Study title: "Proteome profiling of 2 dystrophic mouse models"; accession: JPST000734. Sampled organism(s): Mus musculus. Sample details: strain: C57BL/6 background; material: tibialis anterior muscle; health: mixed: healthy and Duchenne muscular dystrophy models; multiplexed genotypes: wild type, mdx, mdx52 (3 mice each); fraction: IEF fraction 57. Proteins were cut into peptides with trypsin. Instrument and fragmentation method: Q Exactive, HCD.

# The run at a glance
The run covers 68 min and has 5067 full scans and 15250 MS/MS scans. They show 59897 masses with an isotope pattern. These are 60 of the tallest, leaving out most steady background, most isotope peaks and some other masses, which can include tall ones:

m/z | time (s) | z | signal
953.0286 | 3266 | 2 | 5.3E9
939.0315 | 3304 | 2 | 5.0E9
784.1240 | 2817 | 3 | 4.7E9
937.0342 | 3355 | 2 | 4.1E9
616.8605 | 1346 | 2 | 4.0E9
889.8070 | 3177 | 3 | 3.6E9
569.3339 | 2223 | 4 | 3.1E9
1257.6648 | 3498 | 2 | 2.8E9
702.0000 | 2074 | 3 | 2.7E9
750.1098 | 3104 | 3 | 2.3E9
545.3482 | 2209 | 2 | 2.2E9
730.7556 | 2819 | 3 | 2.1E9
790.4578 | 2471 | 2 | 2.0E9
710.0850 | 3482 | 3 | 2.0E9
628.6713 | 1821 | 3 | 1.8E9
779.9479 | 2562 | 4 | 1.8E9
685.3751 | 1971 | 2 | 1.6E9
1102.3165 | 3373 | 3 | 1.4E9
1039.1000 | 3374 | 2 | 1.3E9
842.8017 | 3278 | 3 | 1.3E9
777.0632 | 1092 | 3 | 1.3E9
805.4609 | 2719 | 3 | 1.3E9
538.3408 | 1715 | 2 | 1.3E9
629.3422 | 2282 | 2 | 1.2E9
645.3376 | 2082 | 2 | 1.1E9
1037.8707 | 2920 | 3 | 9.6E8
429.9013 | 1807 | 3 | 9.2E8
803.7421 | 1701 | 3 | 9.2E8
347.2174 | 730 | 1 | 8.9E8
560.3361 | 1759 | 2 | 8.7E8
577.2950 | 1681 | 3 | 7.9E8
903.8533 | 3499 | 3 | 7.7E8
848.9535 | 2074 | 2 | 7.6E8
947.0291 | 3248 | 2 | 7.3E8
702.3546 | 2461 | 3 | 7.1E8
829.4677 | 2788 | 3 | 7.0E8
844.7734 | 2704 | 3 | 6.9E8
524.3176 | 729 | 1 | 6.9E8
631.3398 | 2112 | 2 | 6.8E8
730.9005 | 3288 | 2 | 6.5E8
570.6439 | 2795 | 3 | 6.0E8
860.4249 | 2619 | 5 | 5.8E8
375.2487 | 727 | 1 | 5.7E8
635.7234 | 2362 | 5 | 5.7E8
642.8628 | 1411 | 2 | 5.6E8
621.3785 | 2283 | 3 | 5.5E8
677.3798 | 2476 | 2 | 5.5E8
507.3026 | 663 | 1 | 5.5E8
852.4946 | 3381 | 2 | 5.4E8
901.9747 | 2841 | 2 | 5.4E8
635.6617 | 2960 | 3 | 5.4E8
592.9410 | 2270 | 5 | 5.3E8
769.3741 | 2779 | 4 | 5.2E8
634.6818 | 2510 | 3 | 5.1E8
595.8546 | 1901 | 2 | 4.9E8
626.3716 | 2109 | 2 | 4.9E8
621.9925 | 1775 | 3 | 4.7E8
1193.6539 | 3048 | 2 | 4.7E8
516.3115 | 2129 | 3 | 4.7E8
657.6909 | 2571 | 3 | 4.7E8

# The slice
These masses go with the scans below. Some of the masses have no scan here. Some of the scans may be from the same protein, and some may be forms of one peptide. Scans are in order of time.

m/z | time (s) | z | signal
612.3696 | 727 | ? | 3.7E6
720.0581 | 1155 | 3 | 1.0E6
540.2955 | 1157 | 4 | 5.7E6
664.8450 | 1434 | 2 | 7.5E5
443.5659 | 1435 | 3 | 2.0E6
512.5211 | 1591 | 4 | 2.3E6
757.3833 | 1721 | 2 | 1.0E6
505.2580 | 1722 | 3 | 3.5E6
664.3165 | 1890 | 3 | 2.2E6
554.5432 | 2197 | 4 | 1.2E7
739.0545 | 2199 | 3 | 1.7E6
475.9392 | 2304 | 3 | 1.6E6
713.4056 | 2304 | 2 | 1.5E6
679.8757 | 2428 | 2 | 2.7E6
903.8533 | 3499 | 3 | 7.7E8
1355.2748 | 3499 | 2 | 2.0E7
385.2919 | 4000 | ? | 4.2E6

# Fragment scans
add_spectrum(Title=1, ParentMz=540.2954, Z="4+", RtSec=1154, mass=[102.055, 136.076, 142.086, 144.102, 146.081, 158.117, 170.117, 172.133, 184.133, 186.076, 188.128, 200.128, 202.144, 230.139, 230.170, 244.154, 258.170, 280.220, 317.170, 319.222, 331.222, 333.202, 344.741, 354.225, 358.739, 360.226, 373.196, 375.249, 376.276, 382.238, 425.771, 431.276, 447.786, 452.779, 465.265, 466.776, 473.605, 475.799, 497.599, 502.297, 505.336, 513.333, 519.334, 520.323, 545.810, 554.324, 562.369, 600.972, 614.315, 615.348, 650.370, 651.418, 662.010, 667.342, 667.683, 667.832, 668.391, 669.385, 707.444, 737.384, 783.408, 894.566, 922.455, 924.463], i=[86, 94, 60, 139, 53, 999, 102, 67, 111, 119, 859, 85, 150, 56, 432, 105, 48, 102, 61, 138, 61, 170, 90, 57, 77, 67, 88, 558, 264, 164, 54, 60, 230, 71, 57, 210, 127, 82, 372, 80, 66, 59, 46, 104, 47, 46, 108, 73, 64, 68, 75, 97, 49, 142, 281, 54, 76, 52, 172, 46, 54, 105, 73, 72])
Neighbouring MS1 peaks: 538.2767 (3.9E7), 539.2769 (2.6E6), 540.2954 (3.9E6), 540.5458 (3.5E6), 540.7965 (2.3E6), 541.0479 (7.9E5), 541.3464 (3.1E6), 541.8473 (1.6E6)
Likeliest peptide: [TMT6plex]-K[TMT6plex]ESEASREDEYK[TMT6plex]
Confidence: 99%
Protein: Protein phosphatase 1 regulatory subunit 12A (Ppp1r12a, Q9DBR7)
Explained peaks:
| m/z | ion |
|---|---|
| 230.170 | intact tag |
| 497.599 | b9 3+ |
| 376.276 | y1 |
| 466.776 | b4 2+ |
| 136.076 | imm. Y |
| 102.055 | imm. E |
| 502.297 | b5 2+ |
| 358.739 | b2 2+ |
| 650.370 | y3-H2O |
| 615.348 | b7-NH3 2+ |
| 783.408 | y4 |
| 545.810 | b6 2+ |
| 737.384 | b9-NH3 2+ |

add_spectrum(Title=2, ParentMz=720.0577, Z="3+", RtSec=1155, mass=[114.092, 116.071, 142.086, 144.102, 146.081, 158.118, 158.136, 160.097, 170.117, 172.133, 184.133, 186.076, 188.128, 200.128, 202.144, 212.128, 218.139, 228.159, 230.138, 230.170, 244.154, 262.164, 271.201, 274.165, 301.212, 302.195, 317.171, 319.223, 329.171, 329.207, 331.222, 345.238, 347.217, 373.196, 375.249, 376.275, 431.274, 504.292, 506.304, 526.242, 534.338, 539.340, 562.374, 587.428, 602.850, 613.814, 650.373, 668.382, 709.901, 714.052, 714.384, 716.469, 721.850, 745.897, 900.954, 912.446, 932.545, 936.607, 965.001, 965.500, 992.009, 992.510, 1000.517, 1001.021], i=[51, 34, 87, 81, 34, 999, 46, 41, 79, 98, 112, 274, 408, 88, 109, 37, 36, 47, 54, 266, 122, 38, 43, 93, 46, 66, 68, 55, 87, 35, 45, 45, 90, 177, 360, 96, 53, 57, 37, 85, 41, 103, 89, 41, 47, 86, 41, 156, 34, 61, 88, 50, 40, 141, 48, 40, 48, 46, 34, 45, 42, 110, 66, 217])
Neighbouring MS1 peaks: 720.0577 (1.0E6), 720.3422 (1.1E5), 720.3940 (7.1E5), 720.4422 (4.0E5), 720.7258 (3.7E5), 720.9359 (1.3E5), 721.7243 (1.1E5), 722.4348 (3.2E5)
Likeliest peptide: [TMT6plex]-K[TMT6plex]ESEASREDEYK[TMT6plex]
Confidence: 99%
Protein: Protein phosphatase 1 regulatory subunit 12A (Ppp1r12a, Q9DBR7)
Explained peaks:
| m/z | ion |
|---|---|
| 230.170 | intact tag |
| 668.382 | y3 |
| 745.897 | b9 2+ |
| 539.340 | y2 |
| 376.275 | y1 |
| 714.384 | precursor-NH3 3+ |
| 613.814 | y8 2+ |
| 714.052 | precursor-H2O 3+ |
| 716.469 | b2 |
| 932.545 | b4 |
| 650.373 | y3-H2O |
| 587.428 | b1 |
| 912.446 | y5 |
| 721.850 | y10 2+ |

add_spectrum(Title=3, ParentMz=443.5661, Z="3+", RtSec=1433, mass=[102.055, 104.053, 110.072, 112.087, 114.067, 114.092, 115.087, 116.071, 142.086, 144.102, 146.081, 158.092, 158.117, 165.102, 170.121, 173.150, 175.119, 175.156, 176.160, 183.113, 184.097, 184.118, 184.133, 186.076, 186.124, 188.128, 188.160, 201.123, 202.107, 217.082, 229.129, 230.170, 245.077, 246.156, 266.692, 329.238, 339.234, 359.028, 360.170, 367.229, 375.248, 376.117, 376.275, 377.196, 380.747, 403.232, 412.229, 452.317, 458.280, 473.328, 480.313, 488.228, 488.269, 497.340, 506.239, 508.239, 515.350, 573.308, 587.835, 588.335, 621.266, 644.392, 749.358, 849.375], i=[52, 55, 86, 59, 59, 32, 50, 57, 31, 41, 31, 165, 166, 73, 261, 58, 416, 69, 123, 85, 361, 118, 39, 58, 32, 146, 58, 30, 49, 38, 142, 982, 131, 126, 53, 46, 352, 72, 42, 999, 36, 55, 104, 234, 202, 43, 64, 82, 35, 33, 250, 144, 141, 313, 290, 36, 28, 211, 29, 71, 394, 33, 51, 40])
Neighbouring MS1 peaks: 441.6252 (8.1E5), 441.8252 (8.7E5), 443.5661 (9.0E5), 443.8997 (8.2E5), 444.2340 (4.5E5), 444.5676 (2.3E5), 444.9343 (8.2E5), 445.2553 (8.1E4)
Likeliest peptide: [TMT6plex]-HLK[Succinyl]DEMAR
Confidence: 90%
Protein: Desmin (Des, P31001)
Explained peaks:
| m/z | ion |
|---|---|
| 367.229 | b1 |
| 230.170 | intact tag |
| 175.119 | y1 |
| 621.266 | y5 |
| 339.234 | a1 |
| 506.239 | y4 |
| 480.313 | b2 |
| 377.196 | y3 |
| 158.092 | y1-NH3 |
| 488.228 | y4-H2O |
| 229.129 | y2-NH3 |
| 245.077 | internal-DE |
| 246.156 | y2 |
| 184.118 | b1 2+ |
| 110.072 | imm. H |
| 452.317 | a2 |
| 412.229 | b4 2+ |
| 112.087 | imm. R-NH3 |
| 104.053 | imm. M |
| 376.117 | internal-DEM |
| 102.055 | imm. E |
| 360.170 | y3-NH3 |
| 849.375 | y6 |
| 217.082 | internal-DE-CO |

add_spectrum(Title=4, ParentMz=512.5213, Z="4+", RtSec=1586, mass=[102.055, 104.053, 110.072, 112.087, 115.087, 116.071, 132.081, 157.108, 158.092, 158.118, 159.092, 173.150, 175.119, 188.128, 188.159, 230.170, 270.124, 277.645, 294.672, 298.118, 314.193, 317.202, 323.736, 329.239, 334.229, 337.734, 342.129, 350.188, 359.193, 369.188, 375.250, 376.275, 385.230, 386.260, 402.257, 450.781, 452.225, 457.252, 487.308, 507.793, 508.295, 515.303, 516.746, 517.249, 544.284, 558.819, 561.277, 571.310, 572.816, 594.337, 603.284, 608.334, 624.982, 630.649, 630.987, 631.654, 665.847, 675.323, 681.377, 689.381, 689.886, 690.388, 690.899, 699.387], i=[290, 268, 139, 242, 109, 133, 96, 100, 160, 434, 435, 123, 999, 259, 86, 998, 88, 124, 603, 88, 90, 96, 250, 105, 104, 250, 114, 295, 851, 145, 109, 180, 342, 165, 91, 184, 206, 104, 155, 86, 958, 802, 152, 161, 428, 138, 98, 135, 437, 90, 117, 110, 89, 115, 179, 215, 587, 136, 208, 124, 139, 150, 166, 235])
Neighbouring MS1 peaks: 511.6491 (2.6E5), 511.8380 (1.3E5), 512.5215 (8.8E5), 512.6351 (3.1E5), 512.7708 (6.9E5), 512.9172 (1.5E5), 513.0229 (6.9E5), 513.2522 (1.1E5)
Likeliest peptide: [TMT6plex]-SK[TMT6plex]PEDEADEWARR
Confidence: 99%
Protein: LIM domain-binding protein 3 (Ldb3, Q9JKS4)
Explained peaks:
| m/z | ion |
|---|---|
| 175.119 | y1 |
| 230.170 | intact tag |
| 508.295 | b5 2+ |
| 359.193 | y5 2+ |
| 294.672 | y4 2+ |
| 665.847 | b8 2+ |
| 572.816 | b6 2+ |
| 159.092 | imm. W |
| 385.230 | y3-NH3 |
| 350.188 | y5-H2O 2+ |
| 102.055 | imm. E |
| 337.734 | b2 2+ |
| 112.087 | imm. R-NH3 |
| 699.387 | internal-K[TMT6plex]PED |
| 452.225 | y7 2+ |
| 450.781 | b4 2+ |
| 386.260 | b3 2+ |
| 517.249 | y8 2+ iso1 |
| 158.092 | y1-NH3 |
| 516.746 | y8 2+ |
| 571.310 | y4-NH3 |
| 342.129 | internal-PED |
| 608.334 | b7 2+ |
| 157.108 | y1-H2O |
| 317.202 | b1 |
| 402.257 | y3 |
| 314.193 | y2-NH3 |
| 624.982 | b12 3+ |

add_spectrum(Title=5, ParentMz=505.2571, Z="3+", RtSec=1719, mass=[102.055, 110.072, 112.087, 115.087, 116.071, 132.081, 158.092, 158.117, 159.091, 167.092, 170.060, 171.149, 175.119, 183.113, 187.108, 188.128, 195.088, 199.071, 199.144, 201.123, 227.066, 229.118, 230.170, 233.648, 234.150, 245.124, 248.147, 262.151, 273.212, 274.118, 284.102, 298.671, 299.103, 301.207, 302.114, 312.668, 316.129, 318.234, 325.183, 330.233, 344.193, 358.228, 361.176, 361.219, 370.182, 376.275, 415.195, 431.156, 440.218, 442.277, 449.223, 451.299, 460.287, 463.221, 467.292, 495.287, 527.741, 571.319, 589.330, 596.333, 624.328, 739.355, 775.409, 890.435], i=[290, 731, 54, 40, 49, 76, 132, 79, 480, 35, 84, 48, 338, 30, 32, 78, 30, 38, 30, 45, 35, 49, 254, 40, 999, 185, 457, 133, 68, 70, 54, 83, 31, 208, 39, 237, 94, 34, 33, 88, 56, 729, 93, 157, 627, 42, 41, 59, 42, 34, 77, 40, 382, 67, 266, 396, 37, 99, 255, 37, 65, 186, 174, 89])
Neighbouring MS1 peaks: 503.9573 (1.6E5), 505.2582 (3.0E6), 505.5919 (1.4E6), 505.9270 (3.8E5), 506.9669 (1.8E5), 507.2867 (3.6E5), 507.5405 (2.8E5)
Likeliest peptide: [TMT6plex]-AGHEDWEVVSR
Confidence: 99%
Protein: Starch-binding domain-containing protein 1 (Stbd1, Q8C7E7)
Explained peaks:
| m/z | ion |
|---|---|
| 110.072 | imm. H |
| 358.228 | b2 |
| 370.182 | b5 2+ |
| 159.091 | imm. W |
| 248.147 | b3 2+ |
| 495.287 | b3 |
| 460.287 | y4 |
| 175.119 | y1 |
| 102.055 | imm. E |
| 467.292 | a3 |
| 589.330 | y5 |
| 230.170 | intact tag |
| 312.668 | b4 2+ |
| 301.207 | b1 |
| 739.355 | b5 |
| 245.124 | y2-NH3 |
| 775.409 | y6 |
| 361.219 | y3 |
| 262.151 | y2 |
| 158.092 | y1-NH3 |
| 571.319 | y5-H2O |
| 316.129 | internal-WE |
| 361.176 | b5-H2O 2+ |
| 890.435 | y7 |
| 330.233 | a2 |
| 274.118 | internal-DW-CO |
| 273.212 | a1 |
| 463.221 | b6 2+ |
| 624.328 | b4 |
| 431.156 | internal-EDW |
| 344.193 | y3-NH3 |
| 112.087 | imm. R-NH3 |
| 229.118 | internal-EV |
| 171.149 | internal-VV-CO |
| 201.123 | internal-EV-CO |
| 415.195 | internal-WEV |
| 302.114 | internal-DW |
| 596.333 | a4 |
| 527.741 | b7 2+ |
| 167.092 | internal-GH-CO |
| 442.277 | y4-H2O |
| 187.108 | internal-VS |
| 199.144 | internal-VV |
| 195.088 | internal-GH |

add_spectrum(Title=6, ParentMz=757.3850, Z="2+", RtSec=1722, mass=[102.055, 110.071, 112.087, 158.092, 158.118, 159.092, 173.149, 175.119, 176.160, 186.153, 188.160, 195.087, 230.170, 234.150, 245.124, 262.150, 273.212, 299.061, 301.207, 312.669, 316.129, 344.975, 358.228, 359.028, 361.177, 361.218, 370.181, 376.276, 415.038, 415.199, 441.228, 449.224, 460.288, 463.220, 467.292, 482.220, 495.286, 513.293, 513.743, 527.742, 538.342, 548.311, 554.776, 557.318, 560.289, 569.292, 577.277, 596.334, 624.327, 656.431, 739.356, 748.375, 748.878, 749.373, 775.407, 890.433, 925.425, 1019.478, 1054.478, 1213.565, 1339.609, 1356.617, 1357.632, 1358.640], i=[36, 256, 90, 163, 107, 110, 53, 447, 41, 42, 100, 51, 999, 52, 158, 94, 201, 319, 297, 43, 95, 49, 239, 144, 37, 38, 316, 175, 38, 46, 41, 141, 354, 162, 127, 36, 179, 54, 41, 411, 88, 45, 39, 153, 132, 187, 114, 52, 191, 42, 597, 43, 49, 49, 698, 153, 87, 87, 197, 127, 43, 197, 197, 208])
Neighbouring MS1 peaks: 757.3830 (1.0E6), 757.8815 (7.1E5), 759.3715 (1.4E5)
Same neutral mass as scan 5, in a different charge state and at about the same time. The peaks in common include that scan's b6 2+, b7 2+, y1, y2, y3, y4, y6 and y7.
Likeliest peptide: [TMT6plex]-AGHEDWEVVSR
Confidence: 99%
Protein: Starch-binding domain-containing protein 1 (Stbd1, Q8C7E7)
Explained peaks:
| m/z | ion |
|---|---|
| 230.170 | intact tag |
| 775.407 | y6 |
| 739.356 | b5 |
| 175.119 | y1 |
| 527.742 | b7 2+ |
| 460.288 | y4 |
| 370.181 | b5 2+ |
| 301.207 | b1 |
| 110.071 | imm. H |
| 358.228 | b2 |
| 273.212 | a1 |
| 1054.478 | b7 |
| 624.327 | b4 |
| 495.286 | b3 |
| 158.092 | y1-NH3 |
| 463.220 | b6 2+ |
| 245.124 | y2-NH3 |
| 890.433 | y7 |
| 1213.565 | y10 |
| 467.292 | a3 |
| 577.277 | b8 2+ |
| 159.092 | imm. W |
| 316.129 | internal-WE |
| 262.150 | y2 |
| 112.087 | imm. R-NH3 |
| 1019.478 | y8 |
| 596.334 | a4 |
| 195.087 | internal-GH |
| 748.878 | precursor-H2O 2+ iso1 |
| 415.199 | internal-WEV |
| 748.375 | precursor-H2O 2+ |
| 361.218 | y3 |
| 361.177 | b5-H2O 2+ |
| 102.055 | imm. E |

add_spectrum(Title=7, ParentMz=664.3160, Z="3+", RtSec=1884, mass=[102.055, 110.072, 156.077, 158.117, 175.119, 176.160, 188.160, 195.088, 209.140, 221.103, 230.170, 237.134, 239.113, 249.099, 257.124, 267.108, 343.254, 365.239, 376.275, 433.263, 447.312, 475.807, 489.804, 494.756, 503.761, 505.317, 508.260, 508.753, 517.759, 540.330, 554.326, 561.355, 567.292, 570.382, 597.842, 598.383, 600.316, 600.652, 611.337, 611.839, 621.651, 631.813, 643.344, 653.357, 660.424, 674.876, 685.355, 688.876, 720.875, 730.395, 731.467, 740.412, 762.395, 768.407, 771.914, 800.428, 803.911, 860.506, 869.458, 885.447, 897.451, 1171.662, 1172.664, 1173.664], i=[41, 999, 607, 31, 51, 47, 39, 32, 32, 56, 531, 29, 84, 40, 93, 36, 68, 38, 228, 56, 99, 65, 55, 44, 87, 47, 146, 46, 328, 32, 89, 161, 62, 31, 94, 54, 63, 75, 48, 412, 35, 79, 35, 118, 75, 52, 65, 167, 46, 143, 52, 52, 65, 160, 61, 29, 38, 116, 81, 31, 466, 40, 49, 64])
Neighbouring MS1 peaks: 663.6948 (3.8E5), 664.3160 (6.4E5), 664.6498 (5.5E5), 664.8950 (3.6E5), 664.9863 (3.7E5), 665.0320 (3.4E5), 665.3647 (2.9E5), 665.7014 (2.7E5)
Likeliest peptide: unknown

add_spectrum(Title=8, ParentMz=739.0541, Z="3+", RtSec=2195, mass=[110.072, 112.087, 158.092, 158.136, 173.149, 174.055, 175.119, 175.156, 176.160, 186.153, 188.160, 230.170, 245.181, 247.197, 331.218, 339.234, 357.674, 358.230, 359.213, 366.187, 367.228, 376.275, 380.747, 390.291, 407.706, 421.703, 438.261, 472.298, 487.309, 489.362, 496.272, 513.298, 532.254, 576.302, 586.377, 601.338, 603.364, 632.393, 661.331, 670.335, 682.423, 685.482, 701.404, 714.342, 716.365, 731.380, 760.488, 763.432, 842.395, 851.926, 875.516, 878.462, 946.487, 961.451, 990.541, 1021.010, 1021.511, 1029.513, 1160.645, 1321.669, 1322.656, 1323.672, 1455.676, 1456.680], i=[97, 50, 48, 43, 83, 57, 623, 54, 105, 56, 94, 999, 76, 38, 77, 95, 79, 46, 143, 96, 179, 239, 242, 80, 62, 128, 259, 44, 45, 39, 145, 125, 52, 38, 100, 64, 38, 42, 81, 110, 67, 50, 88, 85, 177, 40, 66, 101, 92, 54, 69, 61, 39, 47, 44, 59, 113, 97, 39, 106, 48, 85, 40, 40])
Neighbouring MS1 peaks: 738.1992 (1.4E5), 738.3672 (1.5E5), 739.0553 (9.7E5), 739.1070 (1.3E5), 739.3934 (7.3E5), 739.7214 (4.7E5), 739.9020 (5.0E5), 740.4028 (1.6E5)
Likeliest peptide: [TMT6plex]-HEW[Dioxidation]QVNGLDDIK[TMT6plex]DR
Confidence: 90%
Protein: Cofilin-2 (Cfl2, P45591)
Explained peaks:
| m/z | ion |
|---|---|
| 230.170 | intact tag |
| 175.119 | y1 |
| 438.261 | y5 2+ |
| 380.747 | y4 2+ |
| 367.228 | b1 |
| 496.272 | b2 |
| 421.703 | b4 2+ |
| 586.377 | internal-DIK[TMT6plex] |
| 110.072 | imm. H |
| 339.234 | a1 |
| 842.395 | b4 |
| 701.404 | internal-DDIK[TMT6plex] |
| 714.342 | b3 |
| 357.674 | b3 2+ |
| 875.516 | y5 |
| 760.488 | y4 |
| 851.926 | y12-NH3 2+ |
| 112.087 | imm. R-NH3 |
| 158.092 | y1-NH3 |
| 990.541 | y6 |
| 1456.680 | b10 iso1 |
| 1455.676 | b10 |
| 1160.645 | y8 |

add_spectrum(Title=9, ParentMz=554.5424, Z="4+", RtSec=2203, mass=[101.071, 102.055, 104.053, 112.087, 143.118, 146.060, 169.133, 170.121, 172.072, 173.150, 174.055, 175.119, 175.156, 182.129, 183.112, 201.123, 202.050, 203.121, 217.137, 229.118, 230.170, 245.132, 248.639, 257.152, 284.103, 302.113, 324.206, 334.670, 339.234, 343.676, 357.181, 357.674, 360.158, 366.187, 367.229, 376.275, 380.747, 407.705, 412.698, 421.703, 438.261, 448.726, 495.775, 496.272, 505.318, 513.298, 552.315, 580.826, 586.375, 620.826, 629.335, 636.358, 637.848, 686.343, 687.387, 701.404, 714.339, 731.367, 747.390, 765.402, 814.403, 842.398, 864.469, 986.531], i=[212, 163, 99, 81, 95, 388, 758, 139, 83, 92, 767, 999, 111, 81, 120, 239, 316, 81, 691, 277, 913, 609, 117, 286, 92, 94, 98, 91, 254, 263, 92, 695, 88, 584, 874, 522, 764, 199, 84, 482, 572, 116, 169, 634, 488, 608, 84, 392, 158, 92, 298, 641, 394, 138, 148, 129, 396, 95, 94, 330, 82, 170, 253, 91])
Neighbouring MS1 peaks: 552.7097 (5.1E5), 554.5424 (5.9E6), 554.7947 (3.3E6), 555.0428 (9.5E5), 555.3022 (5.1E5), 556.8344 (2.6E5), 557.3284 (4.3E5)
The same neutral mass as scan 8, in a different charge state and at about the same time. Recurring here: scan 8's b2, b3, b3 2+, b4, b4 2+, y1, y4 2+ and y5 2+.
Likeliest peptide: [TMT6plex]-HEW[Dioxidation]QVNGLDDIK[TMT6plex]DR
Confidence: 90%
Protein: Cofilin-2 (Cfl2, P45591)
Explained peaks:
| m/z | ion |
|---|---|
| 175.119 | y1 |
| 230.170 | intact tag |
| 367.229 | b1 |
| 380.747 | y4 2+ |
| 357.674 | b3 2+ |
| 496.272 | b2 |
| 438.261 | y5 2+ |
| 421.703 | b4 2+ |
| 714.339 | b3 |
| 637.848 | y9 2+ |
| 580.826 | y8 2+ |
| 629.335 | y9-NH3 2+ |
| 339.234 | a1 |
| 101.071 | imm. Q |
| 842.398 | b4 |
| 495.775 | y6 2+ |
| 102.055 | imm. E |
| 586.375 | internal-DIK[TMT6plex] |
| 687.387 | y10 2+ |
| 686.343 | a3 |
| 701.404 | internal-DDIK[TMT6plex] |
| 248.639 | b2 2+ |
| 324.206 | y3 2+ |
| 552.315 | y7 2+ |
| 412.698 | b4-H2O 2+ |
| 814.403 | a4 |
| 112.087 | imm. R-NH3 |

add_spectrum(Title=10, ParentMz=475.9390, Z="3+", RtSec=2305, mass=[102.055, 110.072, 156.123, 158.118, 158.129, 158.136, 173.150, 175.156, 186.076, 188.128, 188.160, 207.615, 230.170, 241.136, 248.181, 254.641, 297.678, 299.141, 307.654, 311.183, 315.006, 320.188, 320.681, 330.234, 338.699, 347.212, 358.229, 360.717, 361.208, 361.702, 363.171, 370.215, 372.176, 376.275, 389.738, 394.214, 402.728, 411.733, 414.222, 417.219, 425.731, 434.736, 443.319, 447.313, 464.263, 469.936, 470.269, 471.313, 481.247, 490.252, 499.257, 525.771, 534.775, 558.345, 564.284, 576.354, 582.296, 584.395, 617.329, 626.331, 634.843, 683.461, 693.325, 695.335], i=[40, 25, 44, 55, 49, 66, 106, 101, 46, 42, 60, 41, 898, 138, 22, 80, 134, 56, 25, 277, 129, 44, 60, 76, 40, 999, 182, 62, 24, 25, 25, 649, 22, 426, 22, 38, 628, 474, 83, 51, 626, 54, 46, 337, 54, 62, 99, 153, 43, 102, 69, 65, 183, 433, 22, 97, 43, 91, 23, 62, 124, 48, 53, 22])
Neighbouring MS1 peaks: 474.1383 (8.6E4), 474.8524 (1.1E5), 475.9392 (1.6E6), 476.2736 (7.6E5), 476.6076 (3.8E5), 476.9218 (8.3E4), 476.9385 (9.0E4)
Likeliest peptide: [TMT6plex]-QIIVEEAK[TMT6plex] + a calcium ion in place of two protons (+37.947 Da) (site open)
Confidence: 90%
Protein: Cofilin-2 (Cfl2, P45591)
Explained peaks:
| m/z | ion |
|---|---|
| 230.170 | intact tag |
| 558.345 | y3-H2O |
| 376.275 | y1 |
| 447.313 | y2 |
| 358.229 | b1 |
| 471.313 | b2 |
| 470.269 | precursor-H2O 3+ iso1 |
| 576.354 | y3 |
| 584.395 | b3 |
| 330.234 | a1 |
| 469.936 | precursor-H2O 3+ |
| 683.461 | b4 |
| 443.319 | a2 |
| 102.055 | imm. E |
| 363.171 | y4-H2O 2+ |
| 372.176 | y4 2+ |

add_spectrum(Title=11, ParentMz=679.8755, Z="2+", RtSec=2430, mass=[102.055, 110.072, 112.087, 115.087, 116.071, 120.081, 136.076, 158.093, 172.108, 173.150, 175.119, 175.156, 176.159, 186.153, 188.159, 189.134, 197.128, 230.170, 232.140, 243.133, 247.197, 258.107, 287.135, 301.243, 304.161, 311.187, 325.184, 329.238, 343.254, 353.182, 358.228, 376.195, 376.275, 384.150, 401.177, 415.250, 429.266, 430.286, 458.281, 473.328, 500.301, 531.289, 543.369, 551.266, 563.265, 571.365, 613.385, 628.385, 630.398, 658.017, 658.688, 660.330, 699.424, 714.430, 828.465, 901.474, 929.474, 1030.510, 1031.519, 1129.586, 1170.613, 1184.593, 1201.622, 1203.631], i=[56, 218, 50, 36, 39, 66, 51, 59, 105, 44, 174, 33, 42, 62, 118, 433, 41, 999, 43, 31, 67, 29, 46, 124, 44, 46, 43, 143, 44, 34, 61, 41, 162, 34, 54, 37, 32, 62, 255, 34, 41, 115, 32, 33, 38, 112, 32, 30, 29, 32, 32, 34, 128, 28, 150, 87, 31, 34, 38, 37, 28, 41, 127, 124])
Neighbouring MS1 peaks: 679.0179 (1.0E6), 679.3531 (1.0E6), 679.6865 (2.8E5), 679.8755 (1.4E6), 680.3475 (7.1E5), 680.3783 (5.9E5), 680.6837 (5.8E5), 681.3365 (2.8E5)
Likeliest peptide: [TMT6plex]-VELQELND[Methyl]R
Confidence: 55%
Lower-ranked matches: [TMT6plex]-VELQELNDR[Methyl], 35%
Protein: Desmin (Des, P31001) (or a close relative)
Explained peaks (top candidate):
| m/z | ion |
|---|---|
| 230.170 | intact tag |
| 458.281 | b2 |
| 175.119 | y1 |
| 828.465 | b5 |
| 329.238 | b1 |
| 699.424 | b4 |
| 301.243 | a1 |
| 531.289 | y4 |
| 571.365 | b3 |
| 901.474 | y7 |
| 430.286 | a2 |
| 158.093 | y1-NH3 |
| 102.055 | imm. E |
| 401.177 | y3-NH3 |
| 112.087 | imm. R-NH3 |
| 287.135 | y2-NH3 |
| 304.161 | y2 |
| 1031.519 | y8 iso1 |
| 1030.510 | y8 |
| 660.330 | y5 |
| 543.369 | a3 |

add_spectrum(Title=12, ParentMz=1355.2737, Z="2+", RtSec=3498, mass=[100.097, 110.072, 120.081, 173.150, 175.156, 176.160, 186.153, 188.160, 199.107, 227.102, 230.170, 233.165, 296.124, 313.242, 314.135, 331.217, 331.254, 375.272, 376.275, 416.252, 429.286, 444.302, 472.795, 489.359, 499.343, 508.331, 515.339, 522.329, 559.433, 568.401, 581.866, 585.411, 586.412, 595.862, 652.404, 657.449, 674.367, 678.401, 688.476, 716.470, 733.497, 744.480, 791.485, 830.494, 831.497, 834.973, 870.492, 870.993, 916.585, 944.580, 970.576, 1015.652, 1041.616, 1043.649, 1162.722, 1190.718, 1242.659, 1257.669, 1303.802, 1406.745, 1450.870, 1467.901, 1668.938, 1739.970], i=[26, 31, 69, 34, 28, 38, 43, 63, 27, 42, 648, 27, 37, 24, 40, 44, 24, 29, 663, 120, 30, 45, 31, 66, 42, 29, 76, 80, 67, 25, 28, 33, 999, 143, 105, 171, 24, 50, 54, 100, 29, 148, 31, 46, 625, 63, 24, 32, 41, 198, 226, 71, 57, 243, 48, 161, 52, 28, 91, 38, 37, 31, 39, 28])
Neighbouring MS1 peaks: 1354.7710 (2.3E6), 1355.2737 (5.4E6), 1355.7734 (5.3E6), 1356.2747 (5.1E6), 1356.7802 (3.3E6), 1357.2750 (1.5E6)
Likeliest peptide: [TMT6plex]-K[TMT6plex]EDLVFIFW[Dioxidation]APESAPLK[TMT6plex]
Confidence: 90%
Protein: Cofilin-2 (Cfl2, P45591)
Explained peaks:
| m/z | ion |
|---|---|
| 586.412 | y3 |
| 376.275 | y1 |
| 230.170 | intact tag |
| 831.497 | b3 |
| 1043.649 | b5 |
| 970.576 | y7 |
| 944.580 | b4 |
| 657.449 | y4 |
| 1190.718 | b6 |
| 744.480 | y5 |
| 716.470 | b2 |
| 1303.802 | b7 |
| 1015.652 | a5 |
| 120.081 | imm. F |
| 559.433 | a1 |
| 489.359 | y2 |
| 834.973 | b9 2+ |
| 1041.616 | y8 |
| 688.476 | a2 |
| 1242.659 | y9-NH3 |
| 1162.722 | a6 |
| 227.102 | internal-PE |
| 916.585 | a4 |
| 314.135 | internal-PES |
| 1668.938 | b9 |
| 1406.745 | y10 |
| 1450.870 | b8 |
| 296.124 | internal-PES-H2O |
| 870.993 | b10 2+ iso1 |
| 1739.970 | b10 |
| 199.107 | internal-PE-CO |
| 568.401 | y3-H2O |
| 870.492 | b10 2+ |

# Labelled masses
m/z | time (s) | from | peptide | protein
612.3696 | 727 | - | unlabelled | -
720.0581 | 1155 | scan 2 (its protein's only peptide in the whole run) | [TMT6plex]-K[TMT6plex]ESEASREDEYK[TMT6plex] | Ppp1r12a (rests on one peptide)
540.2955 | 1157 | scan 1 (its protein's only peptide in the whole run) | [TMT6plex]-K[TMT6plex]ESEASREDEYK[TMT6plex] | Ppp1r12a (rests on one peptide)
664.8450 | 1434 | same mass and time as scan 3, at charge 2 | [TMT6plex]-HLK[Succinyl]DEMAR | Des
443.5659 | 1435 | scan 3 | [TMT6plex]-HLK[Succinyl]DEMAR | Des
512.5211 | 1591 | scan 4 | [TMT6plex]-SK[TMT6plex]PEDEADEWARR | Ldb3
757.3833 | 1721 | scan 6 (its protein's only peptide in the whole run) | [TMT6plex]-AGHEDWEVVSR | Stbd1 (rests on one peptide)
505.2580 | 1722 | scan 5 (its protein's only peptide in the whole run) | [TMT6plex]-AGHEDWEVVSR | Stbd1 (rests on one peptide)
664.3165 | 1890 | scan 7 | unlabelled | -
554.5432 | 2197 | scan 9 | [TMT6plex]-HEW[Dioxidation]QVNGLDDIK[TMT6plex]DR | Cfl2
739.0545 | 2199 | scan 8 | [TMT6plex]-HEW[Dioxidation]QVNGLDDIK[TMT6plex]DR | Cfl2
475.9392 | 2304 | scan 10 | [TMT6plex]-QIIVEEAK[TMT6plex], carrying a calcium ion in place of two protons (+37.947 Da) at an undetermined site | Cfl2
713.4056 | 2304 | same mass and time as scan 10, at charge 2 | [TMT6plex]-QIIVEEAK[TMT6plex] + a calcium ion in place of two protons (+37.947 Da) (site open) | Cfl2
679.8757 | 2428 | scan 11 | [TMT6plex]-VELQELND[Methyl]R (site uncertain) | Des (or a close relative)
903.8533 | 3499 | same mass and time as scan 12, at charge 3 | [TMT6plex]-K[TMT6plex]EDLVFIFW[Dioxidation]APESAPLK[TMT6plex] | Cfl2
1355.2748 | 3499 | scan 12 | [TMT6plex]-K[TMT6plex]EDLVFIFW[Dioxidation]APESAPLK[TMT6plex] | Cfl2
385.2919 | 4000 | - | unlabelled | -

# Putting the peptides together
- Scans 3 and 11: 2 peptides of Desmin (Des, P31001). These scans cover residues 109-117 and 375-382 of its 469 residues. 1 of the peptides could also come from a close relative.
- Scans 8, 9, 10 and 12: 3 peptides of Cofilin-2 (Cfl2, P45591). These scans cover residues 46-53, 96-112 and 133-146 of its 166 residues.